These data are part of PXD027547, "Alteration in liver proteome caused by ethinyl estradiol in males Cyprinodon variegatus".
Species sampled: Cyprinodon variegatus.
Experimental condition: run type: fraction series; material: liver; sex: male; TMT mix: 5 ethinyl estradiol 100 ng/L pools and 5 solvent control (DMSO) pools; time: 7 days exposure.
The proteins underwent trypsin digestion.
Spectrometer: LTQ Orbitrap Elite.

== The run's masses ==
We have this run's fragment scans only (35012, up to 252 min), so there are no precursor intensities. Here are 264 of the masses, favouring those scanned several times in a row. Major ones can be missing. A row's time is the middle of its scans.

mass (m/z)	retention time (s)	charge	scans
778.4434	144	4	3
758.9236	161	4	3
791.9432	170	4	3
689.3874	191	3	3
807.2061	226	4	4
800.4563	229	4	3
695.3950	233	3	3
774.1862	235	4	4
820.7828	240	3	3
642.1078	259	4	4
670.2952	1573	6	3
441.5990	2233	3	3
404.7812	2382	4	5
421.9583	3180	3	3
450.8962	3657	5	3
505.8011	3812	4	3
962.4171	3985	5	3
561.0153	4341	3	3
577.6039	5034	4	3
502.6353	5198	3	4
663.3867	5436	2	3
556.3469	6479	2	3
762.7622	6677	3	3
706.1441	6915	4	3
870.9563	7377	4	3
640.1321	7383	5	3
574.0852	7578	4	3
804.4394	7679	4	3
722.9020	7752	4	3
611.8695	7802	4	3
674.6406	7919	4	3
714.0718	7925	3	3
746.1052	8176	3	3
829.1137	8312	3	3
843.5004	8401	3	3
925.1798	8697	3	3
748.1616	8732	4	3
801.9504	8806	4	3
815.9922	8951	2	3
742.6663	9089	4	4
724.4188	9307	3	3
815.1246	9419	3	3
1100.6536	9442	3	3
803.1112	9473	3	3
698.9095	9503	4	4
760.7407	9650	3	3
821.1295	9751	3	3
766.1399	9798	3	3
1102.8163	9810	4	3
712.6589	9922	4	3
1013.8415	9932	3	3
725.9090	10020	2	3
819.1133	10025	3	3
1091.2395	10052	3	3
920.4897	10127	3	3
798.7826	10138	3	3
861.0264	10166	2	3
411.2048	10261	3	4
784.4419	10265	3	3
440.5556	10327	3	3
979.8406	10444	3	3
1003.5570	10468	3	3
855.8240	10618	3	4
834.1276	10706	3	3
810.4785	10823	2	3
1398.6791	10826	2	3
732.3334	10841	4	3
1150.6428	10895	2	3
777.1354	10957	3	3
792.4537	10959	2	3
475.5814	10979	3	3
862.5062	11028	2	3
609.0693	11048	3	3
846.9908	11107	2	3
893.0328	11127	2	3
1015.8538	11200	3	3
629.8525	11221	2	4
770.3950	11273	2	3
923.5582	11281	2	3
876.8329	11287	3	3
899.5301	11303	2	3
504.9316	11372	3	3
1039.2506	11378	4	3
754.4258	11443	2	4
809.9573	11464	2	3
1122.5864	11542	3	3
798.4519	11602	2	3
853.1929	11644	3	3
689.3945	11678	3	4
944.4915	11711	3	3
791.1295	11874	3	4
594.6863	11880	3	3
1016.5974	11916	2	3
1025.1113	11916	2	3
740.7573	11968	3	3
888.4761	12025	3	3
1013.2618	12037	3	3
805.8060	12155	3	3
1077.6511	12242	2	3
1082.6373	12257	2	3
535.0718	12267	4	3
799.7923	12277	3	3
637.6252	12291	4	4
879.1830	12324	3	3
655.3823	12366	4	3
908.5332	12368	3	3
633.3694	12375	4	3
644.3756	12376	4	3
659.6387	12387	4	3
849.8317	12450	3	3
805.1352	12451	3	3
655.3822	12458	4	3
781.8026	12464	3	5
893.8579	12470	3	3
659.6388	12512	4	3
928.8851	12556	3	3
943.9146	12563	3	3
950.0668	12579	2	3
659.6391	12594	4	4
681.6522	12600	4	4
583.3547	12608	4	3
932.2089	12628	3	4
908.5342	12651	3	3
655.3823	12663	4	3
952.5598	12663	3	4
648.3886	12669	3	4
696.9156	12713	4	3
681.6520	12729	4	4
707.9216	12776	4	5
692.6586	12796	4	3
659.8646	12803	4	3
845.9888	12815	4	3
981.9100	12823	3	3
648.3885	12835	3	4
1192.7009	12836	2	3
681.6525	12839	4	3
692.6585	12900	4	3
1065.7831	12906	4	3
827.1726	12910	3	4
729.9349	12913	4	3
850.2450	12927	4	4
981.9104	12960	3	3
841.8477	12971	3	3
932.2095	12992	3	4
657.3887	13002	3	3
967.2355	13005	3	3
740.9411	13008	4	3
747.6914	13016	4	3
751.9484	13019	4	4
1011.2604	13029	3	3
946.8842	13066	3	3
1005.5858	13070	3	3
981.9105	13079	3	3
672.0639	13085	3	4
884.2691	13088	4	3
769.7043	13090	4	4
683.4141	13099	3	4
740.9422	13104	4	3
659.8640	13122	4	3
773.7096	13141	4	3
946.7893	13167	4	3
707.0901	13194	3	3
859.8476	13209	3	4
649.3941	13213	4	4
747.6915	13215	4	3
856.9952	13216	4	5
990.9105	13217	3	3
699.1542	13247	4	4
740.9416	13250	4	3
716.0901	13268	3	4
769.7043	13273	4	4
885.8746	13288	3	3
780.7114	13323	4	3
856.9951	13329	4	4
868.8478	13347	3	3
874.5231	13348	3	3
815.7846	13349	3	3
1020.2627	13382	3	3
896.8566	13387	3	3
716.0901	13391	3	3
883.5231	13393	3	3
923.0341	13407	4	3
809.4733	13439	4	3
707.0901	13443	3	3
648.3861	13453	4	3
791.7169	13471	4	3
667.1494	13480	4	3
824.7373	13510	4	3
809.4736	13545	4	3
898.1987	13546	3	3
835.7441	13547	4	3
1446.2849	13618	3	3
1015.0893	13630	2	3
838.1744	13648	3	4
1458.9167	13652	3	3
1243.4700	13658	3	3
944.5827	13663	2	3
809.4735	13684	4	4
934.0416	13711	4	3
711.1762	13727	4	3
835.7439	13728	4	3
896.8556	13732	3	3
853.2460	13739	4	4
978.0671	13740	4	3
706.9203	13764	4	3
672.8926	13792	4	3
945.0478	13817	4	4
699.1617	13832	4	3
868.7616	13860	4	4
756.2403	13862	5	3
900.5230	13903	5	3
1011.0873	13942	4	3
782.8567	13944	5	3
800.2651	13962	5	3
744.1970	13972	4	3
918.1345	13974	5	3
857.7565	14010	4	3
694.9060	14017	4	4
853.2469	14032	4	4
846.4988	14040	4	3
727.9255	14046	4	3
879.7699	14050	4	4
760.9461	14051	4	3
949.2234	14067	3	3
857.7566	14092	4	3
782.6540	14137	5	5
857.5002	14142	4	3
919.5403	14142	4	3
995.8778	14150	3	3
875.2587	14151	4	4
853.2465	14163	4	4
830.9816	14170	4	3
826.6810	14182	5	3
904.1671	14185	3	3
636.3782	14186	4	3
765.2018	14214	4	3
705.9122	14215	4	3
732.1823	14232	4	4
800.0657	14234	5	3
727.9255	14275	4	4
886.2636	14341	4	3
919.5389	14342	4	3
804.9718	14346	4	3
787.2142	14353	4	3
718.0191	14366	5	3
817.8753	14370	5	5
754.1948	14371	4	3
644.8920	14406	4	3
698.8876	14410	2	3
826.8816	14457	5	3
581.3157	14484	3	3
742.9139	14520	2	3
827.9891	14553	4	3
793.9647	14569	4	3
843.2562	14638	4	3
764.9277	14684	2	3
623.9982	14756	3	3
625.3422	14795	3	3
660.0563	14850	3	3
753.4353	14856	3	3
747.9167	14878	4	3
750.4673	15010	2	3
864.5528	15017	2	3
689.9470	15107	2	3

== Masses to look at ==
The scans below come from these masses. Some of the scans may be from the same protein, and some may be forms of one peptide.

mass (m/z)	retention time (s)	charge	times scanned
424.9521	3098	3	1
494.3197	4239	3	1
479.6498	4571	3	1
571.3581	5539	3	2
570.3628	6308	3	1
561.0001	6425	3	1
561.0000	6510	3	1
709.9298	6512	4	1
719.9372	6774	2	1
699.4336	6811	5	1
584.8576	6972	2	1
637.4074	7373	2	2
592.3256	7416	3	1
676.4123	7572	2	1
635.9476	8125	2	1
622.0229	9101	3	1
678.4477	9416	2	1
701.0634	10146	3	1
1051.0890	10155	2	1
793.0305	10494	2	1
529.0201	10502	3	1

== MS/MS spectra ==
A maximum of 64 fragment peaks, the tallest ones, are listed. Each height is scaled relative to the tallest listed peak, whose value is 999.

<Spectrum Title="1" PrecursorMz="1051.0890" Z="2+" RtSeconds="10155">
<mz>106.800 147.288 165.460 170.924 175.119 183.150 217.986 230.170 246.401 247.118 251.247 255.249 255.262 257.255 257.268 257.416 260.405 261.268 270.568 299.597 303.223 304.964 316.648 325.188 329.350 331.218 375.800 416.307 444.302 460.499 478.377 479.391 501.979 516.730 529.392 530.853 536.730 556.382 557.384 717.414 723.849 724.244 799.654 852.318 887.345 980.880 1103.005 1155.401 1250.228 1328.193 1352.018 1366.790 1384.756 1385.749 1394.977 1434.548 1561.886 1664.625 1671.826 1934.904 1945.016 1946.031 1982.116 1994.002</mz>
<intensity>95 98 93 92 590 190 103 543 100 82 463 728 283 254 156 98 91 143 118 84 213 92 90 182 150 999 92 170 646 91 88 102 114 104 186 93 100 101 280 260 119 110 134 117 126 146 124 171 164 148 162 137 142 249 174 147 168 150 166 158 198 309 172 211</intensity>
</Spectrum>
Best candidate: [TMT6plex]-TLLC[Carbamidomethyl]PATPINLQFLDR - 90%
Peaks accounted for: b1+ at 331.218, b2+ at 444.302, y1+ at 175.119, intact tag at 230.170, b3+ at 557.384, b4+ at 717.414, a1+ at 303.223, a3+ at 529.392, int. PIN at 325.188, a2+ at 416.307, y12+ at 1384.756

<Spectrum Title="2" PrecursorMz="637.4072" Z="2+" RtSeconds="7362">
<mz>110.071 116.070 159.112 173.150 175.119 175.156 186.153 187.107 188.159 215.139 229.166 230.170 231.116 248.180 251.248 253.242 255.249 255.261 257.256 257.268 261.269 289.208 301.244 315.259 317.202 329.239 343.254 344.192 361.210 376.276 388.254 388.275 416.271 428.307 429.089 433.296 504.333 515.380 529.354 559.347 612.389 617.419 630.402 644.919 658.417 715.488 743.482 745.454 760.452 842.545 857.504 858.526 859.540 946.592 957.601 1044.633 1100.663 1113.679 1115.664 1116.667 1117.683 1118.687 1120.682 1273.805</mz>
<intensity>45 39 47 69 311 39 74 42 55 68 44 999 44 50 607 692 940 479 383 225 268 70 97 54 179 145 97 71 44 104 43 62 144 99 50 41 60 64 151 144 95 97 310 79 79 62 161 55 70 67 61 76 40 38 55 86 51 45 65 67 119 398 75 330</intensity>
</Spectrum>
Best candidate: [TMT6plex]-SVITIVASVR - 99%
Peaks accounted for: intact tag at 230.170, precursor+ at 1273.805, y1+ at 175.119, b4+ at 630.402, b1+ at 317.202, b5+ at 743.482, b3+ at 529.354, b2+ at 416.271, b4-H2O+ at 612.389, y8+ at 858.526, y3-NH3+ at 344.192, a1+ at 289.208, b6+ at 842.545, a2+ at 388.275, a5+ at 715.488, y9+ at 957.601, y7+ at 745.454

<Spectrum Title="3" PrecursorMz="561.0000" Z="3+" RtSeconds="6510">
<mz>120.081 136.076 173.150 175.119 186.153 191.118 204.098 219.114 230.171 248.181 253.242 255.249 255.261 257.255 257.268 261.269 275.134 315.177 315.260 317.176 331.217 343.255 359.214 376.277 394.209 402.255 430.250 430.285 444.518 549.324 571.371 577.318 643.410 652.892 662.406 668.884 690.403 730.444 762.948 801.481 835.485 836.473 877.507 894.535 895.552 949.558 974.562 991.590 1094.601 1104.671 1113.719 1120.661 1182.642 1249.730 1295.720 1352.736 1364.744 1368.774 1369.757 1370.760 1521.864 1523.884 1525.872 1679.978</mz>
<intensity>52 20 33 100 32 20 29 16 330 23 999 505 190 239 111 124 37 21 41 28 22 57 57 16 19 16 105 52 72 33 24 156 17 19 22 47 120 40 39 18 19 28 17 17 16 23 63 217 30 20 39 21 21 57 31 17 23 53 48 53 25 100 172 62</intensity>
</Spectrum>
Best candidate: [TMT6plex]-EAFLPFSAGK[TMT6plex]R - 99%
Peaks accounted for: intact tag at 230.171, y7+ at 991.590, b3+ at 577.318, b4+ at 690.403, b2+ at 430.250, y1+ at 175.119, y7-NH3+ at 974.562, b1+ at 359.214, imm(F) at 120.081, y5-NH3+ at 730.444, a3+ at 549.324, a1+ at 331.217, a4+ at 662.406, y8+ at 1104.671, y10-H2O++ at 652.892, y6-NH3+ at 877.507, y4-NH3+ at 643.410, y6+ at 894.535, a2+ at 402.255

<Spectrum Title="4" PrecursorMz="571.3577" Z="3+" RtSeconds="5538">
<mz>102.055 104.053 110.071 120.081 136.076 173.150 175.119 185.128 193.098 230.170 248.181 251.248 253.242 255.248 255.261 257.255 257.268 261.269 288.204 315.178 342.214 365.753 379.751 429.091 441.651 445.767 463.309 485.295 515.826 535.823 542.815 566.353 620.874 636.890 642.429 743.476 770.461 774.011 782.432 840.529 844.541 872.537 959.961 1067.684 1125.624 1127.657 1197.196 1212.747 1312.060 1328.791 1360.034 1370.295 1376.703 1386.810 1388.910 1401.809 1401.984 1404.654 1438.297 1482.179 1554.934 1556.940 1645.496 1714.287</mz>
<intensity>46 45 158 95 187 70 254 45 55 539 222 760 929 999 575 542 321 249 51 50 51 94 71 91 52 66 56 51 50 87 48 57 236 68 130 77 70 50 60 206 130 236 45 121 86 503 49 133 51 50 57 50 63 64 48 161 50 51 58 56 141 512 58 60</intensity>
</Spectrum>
Best candidate: [TMT6plex]-K[TMT6plex]GNNPTGLLALR - 99%
Peaks accounted for: intact tag at 230.170, b7+ at 1127.657, y1+ at 175.119, b4+ at 872.537, b8++ at 620.874, y8+ at 840.529, a4+ at 844.541, y6+ at 642.429, b6++ at 535.823, y11+ at 1125.624, y7+ at 743.476, b3++ at 379.751, y2+ at 288.204, y3-NH3+ at 342.214, b5++ at 485.295

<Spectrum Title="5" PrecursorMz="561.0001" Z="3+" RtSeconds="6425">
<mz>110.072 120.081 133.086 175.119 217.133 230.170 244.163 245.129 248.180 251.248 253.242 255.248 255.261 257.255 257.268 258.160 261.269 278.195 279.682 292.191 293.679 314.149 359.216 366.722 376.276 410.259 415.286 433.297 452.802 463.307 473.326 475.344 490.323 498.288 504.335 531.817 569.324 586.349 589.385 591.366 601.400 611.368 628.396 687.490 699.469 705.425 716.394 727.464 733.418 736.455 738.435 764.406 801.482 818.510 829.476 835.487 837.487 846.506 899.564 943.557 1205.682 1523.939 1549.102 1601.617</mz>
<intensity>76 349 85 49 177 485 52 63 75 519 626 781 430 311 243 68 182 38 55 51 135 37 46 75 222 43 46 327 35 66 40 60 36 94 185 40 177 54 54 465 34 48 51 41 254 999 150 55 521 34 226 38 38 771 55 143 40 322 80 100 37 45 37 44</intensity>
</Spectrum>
Best candidate: [TMT6plex]-REAFLPFSAGK[TMT6plex] - 99%
Peaks accounted for: a4+ at 705.425, a5+ at 818.510, b4+ at 733.418, intact tag at 230.170, y4+ at 591.366, imm(F) at 120.081, y2+ at 433.297, b5+ at 846.506, y5+ at 738.435, y1+ at 376.276, y3+ at 504.335, b3-NH3+ at 569.324, b4-NH3+ at 716.394, y6+ at 835.487, b3++ at 293.679, b6+ at 943.557, b2-NH3+ at 498.288, b2++ at 258.160, b5-NH3+ at 829.476, b3+ at 586.349, y2-H2O+ at 415.286

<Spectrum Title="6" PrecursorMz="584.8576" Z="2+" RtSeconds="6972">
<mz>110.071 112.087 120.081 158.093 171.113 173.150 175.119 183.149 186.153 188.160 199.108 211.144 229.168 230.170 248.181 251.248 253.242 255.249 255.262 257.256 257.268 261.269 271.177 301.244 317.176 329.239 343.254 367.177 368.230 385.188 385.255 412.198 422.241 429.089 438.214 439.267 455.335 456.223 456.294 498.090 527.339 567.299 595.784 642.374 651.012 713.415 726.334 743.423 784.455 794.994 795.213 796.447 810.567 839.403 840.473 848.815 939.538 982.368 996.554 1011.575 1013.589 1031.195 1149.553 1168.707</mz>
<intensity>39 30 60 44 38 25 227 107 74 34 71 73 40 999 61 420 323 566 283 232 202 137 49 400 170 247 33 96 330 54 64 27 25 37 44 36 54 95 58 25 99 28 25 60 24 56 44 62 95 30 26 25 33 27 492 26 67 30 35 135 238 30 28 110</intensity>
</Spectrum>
Best candidate: [TMT6plex]-VPTWAPLR - 99%
Peaks accounted for: intact tag at 230.170, y7+ at 840.473, a1+ at 301.244, y3-NH3+ at 368.230, b1+ at 329.239, y1+ at 175.119, precursor+ at 1168.707, b3+ at 527.339, int. PTW-H2O at 367.177, b5+ at 784.455, int. PTWA at 456.223, y3+ at 385.255, y6+ at 743.423, y5+ at 642.374, y4+ at 456.294, b4+ at 713.415, int. PTW at 385.188, y2-NH3+ at 271.177, y1-NH3+ at 158.093, y4-NH3+ at 439.267, imm(R-NH3) at 112.087

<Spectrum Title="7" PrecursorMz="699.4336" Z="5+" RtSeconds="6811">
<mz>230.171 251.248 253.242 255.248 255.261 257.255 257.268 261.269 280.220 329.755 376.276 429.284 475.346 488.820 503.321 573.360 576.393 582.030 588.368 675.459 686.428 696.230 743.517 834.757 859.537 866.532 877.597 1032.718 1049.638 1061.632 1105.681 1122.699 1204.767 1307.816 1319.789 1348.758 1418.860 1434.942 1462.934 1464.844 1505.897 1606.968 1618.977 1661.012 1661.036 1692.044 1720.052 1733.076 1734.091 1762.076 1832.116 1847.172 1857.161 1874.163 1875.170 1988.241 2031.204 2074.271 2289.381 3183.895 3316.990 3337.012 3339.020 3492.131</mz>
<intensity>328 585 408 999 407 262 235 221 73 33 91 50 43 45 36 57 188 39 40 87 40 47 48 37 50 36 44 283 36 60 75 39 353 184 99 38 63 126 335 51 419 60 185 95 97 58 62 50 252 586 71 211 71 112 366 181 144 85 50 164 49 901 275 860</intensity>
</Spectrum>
Best candidate: [TMT6plex]-K[TMT6plex]VGNFTK[TMT6plex]PTTIISVDGDK[TMT6plex]VTVK[TMT6plex] - 99%
Peaks accounted for: b10+ at 1762.076, y10+ at 1505.897, b11+ at 1875.170, y7+ at 1204.767, b7+ at 1462.934, intact tag at 230.171, y5+ at 1032.718, a10+ at 1734.091, a11+ at 1847.172, y3+ at 576.393, y11+ at 1618.977, b12+ at 1988.241, y15+ at 2031.204, a7+ at 1434.942, y8+ at 1319.789, b9+ at 1661.036, y1+ at 376.276, y4+ at 675.459, b6+ at 1105.681, b11-H2O+ at 1857.161, y9+ at 1418.860, b4++ at 429.284, b15+ at 2289.381, b3+ at 743.517, y2+ at 475.346, y12++ at 866.532

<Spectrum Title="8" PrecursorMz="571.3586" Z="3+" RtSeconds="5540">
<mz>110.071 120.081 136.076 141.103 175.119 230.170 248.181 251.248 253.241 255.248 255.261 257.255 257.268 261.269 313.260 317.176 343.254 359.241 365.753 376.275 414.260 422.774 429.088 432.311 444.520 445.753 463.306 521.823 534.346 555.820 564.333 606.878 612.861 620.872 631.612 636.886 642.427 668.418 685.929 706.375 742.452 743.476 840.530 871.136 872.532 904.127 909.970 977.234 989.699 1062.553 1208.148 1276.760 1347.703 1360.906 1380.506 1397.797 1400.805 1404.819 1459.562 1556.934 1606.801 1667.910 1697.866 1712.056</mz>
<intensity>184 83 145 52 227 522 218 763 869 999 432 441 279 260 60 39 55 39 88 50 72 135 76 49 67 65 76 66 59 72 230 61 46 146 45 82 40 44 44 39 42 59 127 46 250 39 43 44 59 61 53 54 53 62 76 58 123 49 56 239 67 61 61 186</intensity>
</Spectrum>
Same precursor as scan 4 and at about the same time. Recurring here: scan 4's b4+, b8++, y1+, y6+, y7+ and y8+.
Best candidate: [TMT6plex]-K[TMT6plex]GNNPTGLLALR - 90%
Peaks accounted for: intact tag at 230.170, b4+ at 872.532, b7++ at 564.333, y1+ at 175.119, precursor+ at 1712.056, b8++ at 620.872, y8+ at 840.530, b7-NH3++ at 555.820, y7+ at 743.476, b9-H2O++ at 668.418, y6+ at 642.427, y3+ at 359.241

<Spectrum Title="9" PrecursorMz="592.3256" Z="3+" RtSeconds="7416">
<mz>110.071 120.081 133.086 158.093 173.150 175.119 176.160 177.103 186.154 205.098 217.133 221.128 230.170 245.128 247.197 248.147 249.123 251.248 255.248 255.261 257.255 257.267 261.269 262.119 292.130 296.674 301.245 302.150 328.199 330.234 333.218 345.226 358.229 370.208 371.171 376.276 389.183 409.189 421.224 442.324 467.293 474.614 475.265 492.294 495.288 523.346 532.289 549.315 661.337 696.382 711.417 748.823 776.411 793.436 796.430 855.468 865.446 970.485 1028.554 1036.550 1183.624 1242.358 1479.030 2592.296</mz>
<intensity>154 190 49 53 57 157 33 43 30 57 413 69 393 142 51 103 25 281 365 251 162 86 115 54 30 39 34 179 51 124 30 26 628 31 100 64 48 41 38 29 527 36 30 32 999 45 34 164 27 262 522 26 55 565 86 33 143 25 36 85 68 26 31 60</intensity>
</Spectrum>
Best candidate: [TMT6plex]-QHPFGSVPFGFGIR - 99%
Peaks accounted for: b2+ at 495.288, b1+ at 358.229, y7+ at 793.436, a2+ at 467.293, int. PF-CO at 217.133, intact tag at 230.170, y6+ at 696.382, imm(F) at 120.081, int. PFG at 302.150, y5+ at 549.315, y1+ at 175.119, imm(H) at 110.071, b6-H2O+ at 865.446, int. PF at 245.128, a1+ at 330.234, b2++ at 248.147, b5+ at 796.430, y10+ at 1036.550, y11+ at 1183.624, int. FG at 205.098, y7-NH3+ at 776.411, int. GFG at 262.119, y1-NH3+ at 158.093, y3-NH3+ at 328.199, int. PFGS at 389.183, int. FG-CO at 177.103, int. FGFG at 409.189, b3++ at 296.674, y5-NH3+ at 532.289, y4+ at 492.294, b4++ at 370.208, y4-NH3+ at 475.265, int. FGS at 292.130, y3+ at 345.226

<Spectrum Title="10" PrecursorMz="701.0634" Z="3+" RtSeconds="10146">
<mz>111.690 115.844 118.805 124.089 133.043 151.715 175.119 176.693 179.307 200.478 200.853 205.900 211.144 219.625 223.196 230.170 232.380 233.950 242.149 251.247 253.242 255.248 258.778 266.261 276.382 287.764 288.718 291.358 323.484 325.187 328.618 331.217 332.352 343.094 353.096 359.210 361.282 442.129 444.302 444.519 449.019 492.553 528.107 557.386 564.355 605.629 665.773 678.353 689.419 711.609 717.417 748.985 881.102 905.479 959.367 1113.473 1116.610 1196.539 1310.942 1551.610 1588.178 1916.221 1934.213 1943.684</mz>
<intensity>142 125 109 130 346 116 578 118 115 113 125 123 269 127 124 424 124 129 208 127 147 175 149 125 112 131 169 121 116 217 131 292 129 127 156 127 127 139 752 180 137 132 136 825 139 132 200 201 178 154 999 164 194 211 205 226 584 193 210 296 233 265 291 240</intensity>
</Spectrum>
Same neutral mass as scan 1, at another charge and at about the same time. Shared peaks include that scan's b1+, b2+, b3+, b4+ and y1+.
Best candidate: [TMT6plex]-TLLC[Carbamidomethyl]PATPINLQFLDR - 90%
Peaks accounted for: b4+ at 717.417, b3+ at 557.386, b2+ at 444.302, y1+ at 175.119, intact tag at 230.170, imm(C(cam)) at 133.043, b1+ at 331.217, int. PIN at 325.187, y7+ at 905.479, y5+ at 678.353, a4+ at 689.419

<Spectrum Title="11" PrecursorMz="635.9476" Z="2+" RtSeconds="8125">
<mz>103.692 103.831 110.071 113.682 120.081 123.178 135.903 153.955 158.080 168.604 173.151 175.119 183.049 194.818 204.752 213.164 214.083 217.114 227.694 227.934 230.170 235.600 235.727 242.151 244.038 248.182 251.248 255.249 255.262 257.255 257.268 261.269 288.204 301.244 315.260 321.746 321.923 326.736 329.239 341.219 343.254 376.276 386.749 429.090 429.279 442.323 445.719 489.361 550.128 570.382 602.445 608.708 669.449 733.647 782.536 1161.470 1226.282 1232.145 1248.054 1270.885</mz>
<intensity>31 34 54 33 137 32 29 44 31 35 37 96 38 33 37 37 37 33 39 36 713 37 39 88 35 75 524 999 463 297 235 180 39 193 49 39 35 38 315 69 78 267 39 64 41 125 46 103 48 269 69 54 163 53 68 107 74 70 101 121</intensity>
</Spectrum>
Best candidate: [TMT6plex]-VLQVLIK[TMT6plex] - 65%
Peaks accounted for: intact tag at 230.170, b1+ at 329.239, b3+ at 570.382, y1+ at 376.276, a1+ at 301.244, b4+ at 669.449, b2+ at 442.323, precursor+ at 1270.885, y2+ at 489.361, y3+ at 602.445, int. LQV at 341.219, b5+ at 782.536

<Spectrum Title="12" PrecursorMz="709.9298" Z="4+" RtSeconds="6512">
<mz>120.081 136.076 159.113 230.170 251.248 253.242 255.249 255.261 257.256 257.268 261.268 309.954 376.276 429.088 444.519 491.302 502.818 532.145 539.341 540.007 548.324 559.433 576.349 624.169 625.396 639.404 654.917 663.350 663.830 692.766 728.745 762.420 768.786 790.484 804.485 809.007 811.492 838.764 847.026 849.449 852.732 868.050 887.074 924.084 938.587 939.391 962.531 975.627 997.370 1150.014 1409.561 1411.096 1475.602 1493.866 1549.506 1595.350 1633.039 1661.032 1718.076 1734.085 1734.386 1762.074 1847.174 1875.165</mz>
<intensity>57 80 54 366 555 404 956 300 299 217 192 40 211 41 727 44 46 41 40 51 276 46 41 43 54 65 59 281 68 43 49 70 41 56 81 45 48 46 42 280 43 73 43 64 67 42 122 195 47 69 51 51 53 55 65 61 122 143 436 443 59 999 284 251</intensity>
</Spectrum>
Compared with scan 7, this peptide measures about 656.44 Da lighter. Recurring here: scan 7's b9+, b10+, b11+ and y1+. Moved by the same mass: that scan's y7+ to 548.324 (y3+ here), y8+ to 663.350 (y4+ here), y9+ to 762.420 (y5+ here), y10+ to 849.449 (y6+ here), y11+ to 962.531 (y7+ here).
Best candidate: [TMT6plex]-K[TMT6plex]VGNFTK[TMT6plex]PTTIISVDGDK[TMT6plex] - 99%
Peaks accounted for: b10+ at 1762.074, a10+ at 1734.085, intact tag at 230.170, a11+ at 1847.174, y4+ at 663.350, y6+ at 849.449, y3+ at 548.324, b11+ at 1875.165, y1+ at 376.276, b9+ at 1661.032, a9+ at 1633.039, y7+ at 962.531, y5+ at 762.420, imm(F) at 120.081, b5++ at 502.818, a1+ at 559.433, y2+ at 491.302

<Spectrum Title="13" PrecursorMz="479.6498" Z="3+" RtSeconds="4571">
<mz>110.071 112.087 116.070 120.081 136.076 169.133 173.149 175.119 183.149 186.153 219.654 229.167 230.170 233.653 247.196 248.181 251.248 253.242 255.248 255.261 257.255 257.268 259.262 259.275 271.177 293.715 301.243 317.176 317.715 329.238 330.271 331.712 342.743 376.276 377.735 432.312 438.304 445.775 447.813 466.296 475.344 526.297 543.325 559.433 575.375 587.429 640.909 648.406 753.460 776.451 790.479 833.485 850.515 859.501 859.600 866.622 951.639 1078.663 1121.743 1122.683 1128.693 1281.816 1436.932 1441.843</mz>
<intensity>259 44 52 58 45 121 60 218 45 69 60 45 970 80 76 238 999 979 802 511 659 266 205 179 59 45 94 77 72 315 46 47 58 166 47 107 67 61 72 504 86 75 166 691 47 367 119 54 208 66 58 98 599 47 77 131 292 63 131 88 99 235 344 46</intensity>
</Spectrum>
Best candidate: [TMT6plex]-K[TMT6plex]PPAPTVLR - 50%
Peaks accounted for: intact tag at 230.170, a1+ at 559.433, y8+ at 850.515, b1+ at 587.429, precursor+ at 1436.932, y1+ at 175.119, y7+ at 753.460, y8-NH3+ at 833.485, y2-NH3+ at 271.177, b2++ at 342.743, b7++ at 575.375, imm(R-NH3) at 112.087

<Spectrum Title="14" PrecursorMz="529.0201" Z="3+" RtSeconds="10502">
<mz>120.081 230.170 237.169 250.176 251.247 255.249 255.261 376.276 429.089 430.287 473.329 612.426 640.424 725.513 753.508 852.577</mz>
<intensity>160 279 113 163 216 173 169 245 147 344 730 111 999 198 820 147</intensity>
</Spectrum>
Best candidate: [TMT6plex]-LSPIIVLFPK[TMT6plex] - 99%
Peaks accounted for: b4+ at 640.424, b5+ at 753.508, y2+ at 473.329, b2+ at 430.287, intact tag at 230.170, y1+ at 376.276, a5+ at 725.513, imm(F) at 120.081, b6+ at 852.577, y2++ at 237.169, a4+ at 612.426

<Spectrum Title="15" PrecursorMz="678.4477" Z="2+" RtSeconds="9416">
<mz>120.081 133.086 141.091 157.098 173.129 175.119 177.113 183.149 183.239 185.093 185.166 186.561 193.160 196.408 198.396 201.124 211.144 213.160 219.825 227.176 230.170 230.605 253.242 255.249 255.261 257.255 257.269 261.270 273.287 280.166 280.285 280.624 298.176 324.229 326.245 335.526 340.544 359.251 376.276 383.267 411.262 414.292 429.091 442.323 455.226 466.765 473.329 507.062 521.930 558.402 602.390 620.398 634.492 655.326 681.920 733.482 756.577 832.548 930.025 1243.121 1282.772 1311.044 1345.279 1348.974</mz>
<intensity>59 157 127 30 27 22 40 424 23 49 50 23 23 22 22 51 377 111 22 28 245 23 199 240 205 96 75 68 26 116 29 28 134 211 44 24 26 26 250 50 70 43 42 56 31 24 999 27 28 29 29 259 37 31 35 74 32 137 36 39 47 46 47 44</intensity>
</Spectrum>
Relative to scan 14, this peptide measures about 229.16 Da lighter. Shared peaks include scan 14's y1+ and y2+. Moved by the same mass: scan 14's b2+ to 201.124, b4+ to 411.262.
Best candidate: LSPIIVLFPK[TMT6plex] - 99%
Peaks accounted for: y2+ at 473.329, y3+ at 620.398, y1+ at 376.276, intact tag at 230.170, int. PII at 324.229, y5+ at 832.548, b3+ at 298.176, b3-H2O+ at 280.166, y4+ at 733.482, b4+ at 411.262, imm(F) at 120.081, b2+ at 201.124, a4+ at 383.267, int. IIV at 326.245, y3-H2O+ at 602.390, a2+ at 173.129, y1-NH3+ at 359.251

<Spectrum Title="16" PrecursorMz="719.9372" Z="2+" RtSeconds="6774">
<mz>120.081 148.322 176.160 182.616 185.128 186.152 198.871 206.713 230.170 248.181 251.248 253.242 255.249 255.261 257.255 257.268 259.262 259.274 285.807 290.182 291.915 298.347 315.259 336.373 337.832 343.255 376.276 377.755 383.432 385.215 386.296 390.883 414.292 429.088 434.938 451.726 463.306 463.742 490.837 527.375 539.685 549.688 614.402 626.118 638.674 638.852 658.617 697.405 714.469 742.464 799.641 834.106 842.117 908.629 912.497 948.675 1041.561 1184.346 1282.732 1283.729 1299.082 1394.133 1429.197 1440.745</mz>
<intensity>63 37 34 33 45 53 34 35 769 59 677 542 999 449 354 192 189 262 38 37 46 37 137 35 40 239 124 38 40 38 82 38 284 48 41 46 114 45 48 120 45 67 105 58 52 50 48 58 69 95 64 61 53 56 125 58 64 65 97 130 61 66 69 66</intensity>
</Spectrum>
Best candidate: [TMT6plex]-LALSQSFSK[TMT6plex] - 99%
Peaks accounted for: intact tag at 230.170, b2+ at 414.292, b1+ at 343.255, a1+ at 315.259, y6+ at 912.497, y1+ at 376.276, b3+ at 527.375, y2+ at 463.306, b4+ at 614.402, b5+ at 742.464, a2+ at 386.296, a5+ at 714.469, imm(F) at 120.081, y4+ at 697.405

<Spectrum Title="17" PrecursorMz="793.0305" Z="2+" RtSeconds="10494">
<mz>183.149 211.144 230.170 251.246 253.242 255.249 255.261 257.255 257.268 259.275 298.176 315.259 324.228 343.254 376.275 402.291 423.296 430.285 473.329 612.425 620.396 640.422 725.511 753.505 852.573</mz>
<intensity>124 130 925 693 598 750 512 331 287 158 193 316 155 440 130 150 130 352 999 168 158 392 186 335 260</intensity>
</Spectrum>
Same neutral mass as scan 14, at another charge and at about the same time. Shared peaks include that scan's b2+, b4+, b5+, b6+, y1+ and y2+.
Best candidate: [TMT6plex]-LSPIIVLFPK[TMT6plex] - 99%
Peaks accounted for: y2+ at 473.329, intact tag at 230.170, b1+ at 343.254, b4+ at 640.422, b2+ at 430.285, b5+ at 753.505, a1+ at 315.259, b6+ at 852.573, int. SPI at 298.176, a5+ at 725.511, a4+ at 612.425, y3+ at 620.396, int. PII at 324.228, a2+ at 402.291, y1+ at 376.275, int. PIIV at 423.296

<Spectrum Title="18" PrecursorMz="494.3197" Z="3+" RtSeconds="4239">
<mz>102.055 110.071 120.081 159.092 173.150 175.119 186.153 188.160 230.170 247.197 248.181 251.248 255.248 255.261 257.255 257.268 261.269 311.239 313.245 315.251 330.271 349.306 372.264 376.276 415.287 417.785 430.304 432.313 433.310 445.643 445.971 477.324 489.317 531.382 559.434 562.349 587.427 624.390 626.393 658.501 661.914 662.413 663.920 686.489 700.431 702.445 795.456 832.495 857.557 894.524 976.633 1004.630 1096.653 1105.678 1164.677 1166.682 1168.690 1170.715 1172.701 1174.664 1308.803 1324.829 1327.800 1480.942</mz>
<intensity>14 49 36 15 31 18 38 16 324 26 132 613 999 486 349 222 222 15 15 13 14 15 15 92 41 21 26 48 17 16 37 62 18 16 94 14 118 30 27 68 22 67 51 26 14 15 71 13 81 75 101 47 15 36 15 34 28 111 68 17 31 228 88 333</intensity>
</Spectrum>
Best candidate: [TMT6plex]-K[TMT6plex]VGNFTK[TMT6plex] - 90%
Peaks accounted for: precursor+ at 1480.942, intact tag at 230.170, b1+ at 587.427, a5+ at 976.633, a1+ at 559.434, y1+ at 376.276, b4+ at 857.557, y6+ at 894.524, y5+ at 795.456, a2+ at 658.501, y2+ at 477.324, b5+ at 1004.630, b6+ at 1105.678, imm(F) at 120.081, y3+ at 624.390, b3++ at 372.264

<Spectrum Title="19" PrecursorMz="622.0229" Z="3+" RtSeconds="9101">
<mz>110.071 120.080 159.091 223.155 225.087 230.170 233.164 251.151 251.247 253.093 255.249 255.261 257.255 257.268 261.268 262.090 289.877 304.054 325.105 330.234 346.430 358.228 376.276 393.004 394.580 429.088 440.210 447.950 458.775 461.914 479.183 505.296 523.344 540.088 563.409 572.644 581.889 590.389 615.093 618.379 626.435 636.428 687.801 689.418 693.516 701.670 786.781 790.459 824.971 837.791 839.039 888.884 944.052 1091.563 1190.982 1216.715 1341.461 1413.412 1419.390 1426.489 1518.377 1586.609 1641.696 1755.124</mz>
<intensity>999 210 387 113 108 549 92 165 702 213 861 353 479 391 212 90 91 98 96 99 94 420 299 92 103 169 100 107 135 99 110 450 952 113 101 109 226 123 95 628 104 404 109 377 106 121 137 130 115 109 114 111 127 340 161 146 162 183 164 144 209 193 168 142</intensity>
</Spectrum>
Best candidate: [TMT6plex]-QFIATWDHLFK[TMT6plex] - 99%
Peaks accounted for: imm(H) at 110.071, y2+ at 523.344, b3+ at 618.379, intact tag at 230.170, b2+ at 505.296, b1+ at 358.228, y3+ at 636.428, imm(W) at 159.091, b4+ at 689.418, b7+ at 1091.563, y1+ at 376.276, imm(F) at 120.080, b5+ at 790.459, a3+ at 590.389, a1+ at 330.234

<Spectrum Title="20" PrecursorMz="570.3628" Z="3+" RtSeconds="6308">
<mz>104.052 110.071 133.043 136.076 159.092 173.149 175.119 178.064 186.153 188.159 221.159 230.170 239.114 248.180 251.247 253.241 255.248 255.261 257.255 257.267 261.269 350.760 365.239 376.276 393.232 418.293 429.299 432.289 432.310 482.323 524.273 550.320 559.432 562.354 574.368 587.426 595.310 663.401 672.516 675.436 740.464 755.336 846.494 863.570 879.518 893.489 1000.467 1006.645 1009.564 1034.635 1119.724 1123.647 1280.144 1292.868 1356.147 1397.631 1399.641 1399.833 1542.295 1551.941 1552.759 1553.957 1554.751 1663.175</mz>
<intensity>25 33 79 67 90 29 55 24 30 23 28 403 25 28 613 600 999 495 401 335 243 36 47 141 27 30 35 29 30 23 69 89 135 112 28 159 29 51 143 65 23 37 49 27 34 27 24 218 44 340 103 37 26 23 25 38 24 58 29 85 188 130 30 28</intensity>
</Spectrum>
Best candidate: [TMT6plex]-K[TMT6plex]IYGNLWK[TMT6plex] - 99%
Peaks accounted for: intact tag at 230.170, b5+ at 1034.635, a5+ at 1006.645, b1+ at 587.426, a2+ at 672.516, y1+ at 376.276, a1+ at 559.432, y2+ at 562.354, imm(W) at 159.092, imm(Y) at 136.076, y3+ at 675.436, y5+ at 846.494, y6+ at 1009.564, b2++ at 350.760, b3++ at 432.289, b6++ at 574.368, b3+ at 863.570

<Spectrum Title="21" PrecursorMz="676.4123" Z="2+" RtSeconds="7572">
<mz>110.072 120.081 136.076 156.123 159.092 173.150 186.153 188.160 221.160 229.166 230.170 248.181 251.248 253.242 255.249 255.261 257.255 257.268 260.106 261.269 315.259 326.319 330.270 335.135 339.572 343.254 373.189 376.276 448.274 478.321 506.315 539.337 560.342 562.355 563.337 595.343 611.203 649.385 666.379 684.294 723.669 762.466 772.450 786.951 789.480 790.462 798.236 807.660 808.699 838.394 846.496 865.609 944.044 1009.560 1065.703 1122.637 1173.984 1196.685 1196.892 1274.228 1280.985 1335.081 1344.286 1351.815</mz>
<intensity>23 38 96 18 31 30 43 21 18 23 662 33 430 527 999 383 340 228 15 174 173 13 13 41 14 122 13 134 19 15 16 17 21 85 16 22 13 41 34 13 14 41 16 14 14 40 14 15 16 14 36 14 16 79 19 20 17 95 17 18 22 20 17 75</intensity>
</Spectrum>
Relative to scan 20, this peptide measures about 357.26 Da lighter. Recurring here: scan 20's y1+, y2+, y5+ and y6+. Moved by the same mass: scan 20's b3+ to 506.315 (b2+ here).
Best candidate: [TMT6plex]-IYGNLWK[TMT6plex] - 95%
Peaks accounted for: intact tag at 230.170, a1+ at 315.259, y1+ at 376.276, b1+ at 343.254, imm(Y) at 136.076, y2+ at 562.355, y6+ at 1009.560, precursor+ at 1351.815, a5+ at 762.466, b5+ at 790.462, y5+ at 846.496, imm(W) at 159.092, b3+ at 563.337, b5-H2O+ at 772.450, b2+ at 506.315, a2+ at 478.321, y4+ at 789.480

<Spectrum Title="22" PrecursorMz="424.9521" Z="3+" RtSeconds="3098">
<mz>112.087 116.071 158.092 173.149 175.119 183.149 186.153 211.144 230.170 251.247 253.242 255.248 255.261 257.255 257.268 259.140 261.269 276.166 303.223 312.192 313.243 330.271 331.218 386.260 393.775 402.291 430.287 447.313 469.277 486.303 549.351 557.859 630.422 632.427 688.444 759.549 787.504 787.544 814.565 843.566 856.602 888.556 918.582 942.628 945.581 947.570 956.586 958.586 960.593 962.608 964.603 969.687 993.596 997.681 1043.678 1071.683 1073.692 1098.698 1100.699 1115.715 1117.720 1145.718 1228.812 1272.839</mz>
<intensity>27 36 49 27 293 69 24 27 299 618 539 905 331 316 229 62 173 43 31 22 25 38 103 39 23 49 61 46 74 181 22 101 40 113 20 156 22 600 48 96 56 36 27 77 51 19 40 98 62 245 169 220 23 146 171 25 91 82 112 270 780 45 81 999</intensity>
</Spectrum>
Best candidate: [TMT6plex]-TVK[TMT6plex]PITR - 98%
Peaks accounted for: precursor+ at 1272.839, b3+ at 787.544, intact tag at 230.170, y1+ at 175.119, a5+ at 969.687, y4+ at 486.303, a3+ at 759.549, b5+ at 997.681, b1+ at 331.218, y5+ at 843.566, y6+ at 942.628, y4-NH3+ at 469.277, y2-NH3+ at 259.140, b2+ at 430.287, a2+ at 402.291, y1-NH3+ at 158.092, y2+ at 276.166, a1+ at 303.223, imm(R-NH3) at 112.087, int. PIT at 312.192

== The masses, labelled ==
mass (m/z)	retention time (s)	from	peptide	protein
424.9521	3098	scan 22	[TMT6plex]-TVK[TMT6plex]PITR	Cytochrome P450 family 27 subfamily A member 3 (A0A3Q2EI31)
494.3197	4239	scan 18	[TMT6plex]-K[TMT6plex]VGNFTK[TMT6plex]	Cellular retinoic acid-binding protein 1 (A0A3Q2CK43)
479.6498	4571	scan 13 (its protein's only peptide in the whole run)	[TMT6plex]-K[TMT6plex]PPAPTVLR (uncertain)	Nuclear protein, ataxia-telangiectasia locus (A0A3Q2D0D2), if the peptide is right (rests on one peptide)
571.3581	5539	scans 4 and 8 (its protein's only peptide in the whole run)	[TMT6plex]-K[TMT6plex]GNNPTGLLALR	Adducin 3 (gamma) a (A0A3Q2EJY1) (rests on one peptide)
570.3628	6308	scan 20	[TMT6plex]-K[TMT6plex]IYGNLWK[TMT6plex]	Cytochrome P450 family 27 subfamily A member 3 (A0A3Q2EI31)
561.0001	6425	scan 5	[TMT6plex]-REAFLPFSAGK[TMT6plex]	Cytochrome P450, family 2, subfamily N, polypeptide 13 (A0A3Q2DNG2)
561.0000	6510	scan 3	[TMT6plex]-EAFLPFSAGK[TMT6plex]R	Cytochrome P450, family 2, subfamily N, polypeptide 13 (A0A3Q2DNG2)
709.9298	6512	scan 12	[TMT6plex]-K[TMT6plex]VGNFTK[TMT6plex]PTTIISVDGDK[TMT6plex]	Cellular retinoic acid-binding protein 1 (A0A3Q2CK43)
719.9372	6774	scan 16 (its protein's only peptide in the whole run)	[TMT6plex]-LALSQSFSK[TMT6plex]	Disco-interacting protein 2 homolog Ba (A0A3Q2CGE2) (rests on one peptide)
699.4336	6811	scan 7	[TMT6plex]-K[TMT6plex]VGNFTK[TMT6plex]PTTIISVDGDK[TMT6plex]VTVK[TMT6plex]	Cellular retinoic acid-binding protein 1 (A0A3Q2CK43)
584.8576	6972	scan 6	[TMT6plex]-VPTWAPLR	Interleukin enhancer binding factor 3b (A0A3Q2FMH3)
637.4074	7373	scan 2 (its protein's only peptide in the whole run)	[TMT6plex]-SVITIVASVR	Formiminotransferase cyclodeaminase N-terminal like 1 (A0A3Q2CLC2) (rests on one peptide)
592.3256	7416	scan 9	[TMT6plex]-QHPFGSVPFGFGIR	Cytochrome P450 family 27 subfamily A member 3 (A0A3Q2EI31)
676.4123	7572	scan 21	[TMT6plex]-IYGNLWK[TMT6plex]	Cytochrome P450 family 27 subfamily A member 3 (A0A3Q2EI31)
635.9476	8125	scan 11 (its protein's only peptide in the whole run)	[TMT6plex]-VLQVLIK[TMT6plex] (uncertain)	54 kDa nucleoporin (A0A3Q2D3X8), if the peptide is right (rests on one peptide)
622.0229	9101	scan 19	[TMT6plex]-QFIATWDHLFK[TMT6plex]	Cytochrome P450 family 27 subfamily A member 3 (A0A3Q2EI31)
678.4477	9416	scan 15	LSPIIVLFPK[TMT6plex]	Cytochrome P450 family 27 subfamily A member 3 (A0A3Q2EI31)
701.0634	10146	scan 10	[TMT6plex]-TLLC[Carbamidomethyl]PATPINLQFLDR	Cytochrome P450 family 27 subfamily A member 3 (A0A3Q2EI31)
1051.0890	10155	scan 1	[TMT6plex]-TLLC[Carbamidomethyl]PATPINLQFLDR	Cytochrome P450 family 27 subfamily A member 3 (A0A3Q2EI31)
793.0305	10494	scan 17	[TMT6plex]-LSPIIVLFPK[TMT6plex]	Cytochrome P450 family 27 subfamily A member 3 (A0A3Q2EI31)
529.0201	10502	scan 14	[TMT6plex]-LSPIIVLFPK[TMT6plex]	Cytochrome P450 family 27 subfamily A member 3 (A0A3Q2EI31)

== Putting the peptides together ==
- Scans 1, 9, 10, 14, 15, 17, 19, 20, 21 and 22: 7 peptides of Cytochrome P450 family 27 subfamily A member 3 (A0A3Q2EI31). These scans cover residues 87-94, 247-256, 267-277, 454-467 and 500-522 of its 533 residues.
- Scans 3 and 5: 2 peptides of Cytochrome P450, family 2, subfamily N, polypeptide 13 (A0A3Q2DNG2). These scans cover residues 84-95 of its 150 residues.
- Scans 7, 12 and 18: 3 peptides of Cellular retinoic acid-binding protein 1 (A0A3Q2CK43). These scans cover residues 77-98 of its 178 residues.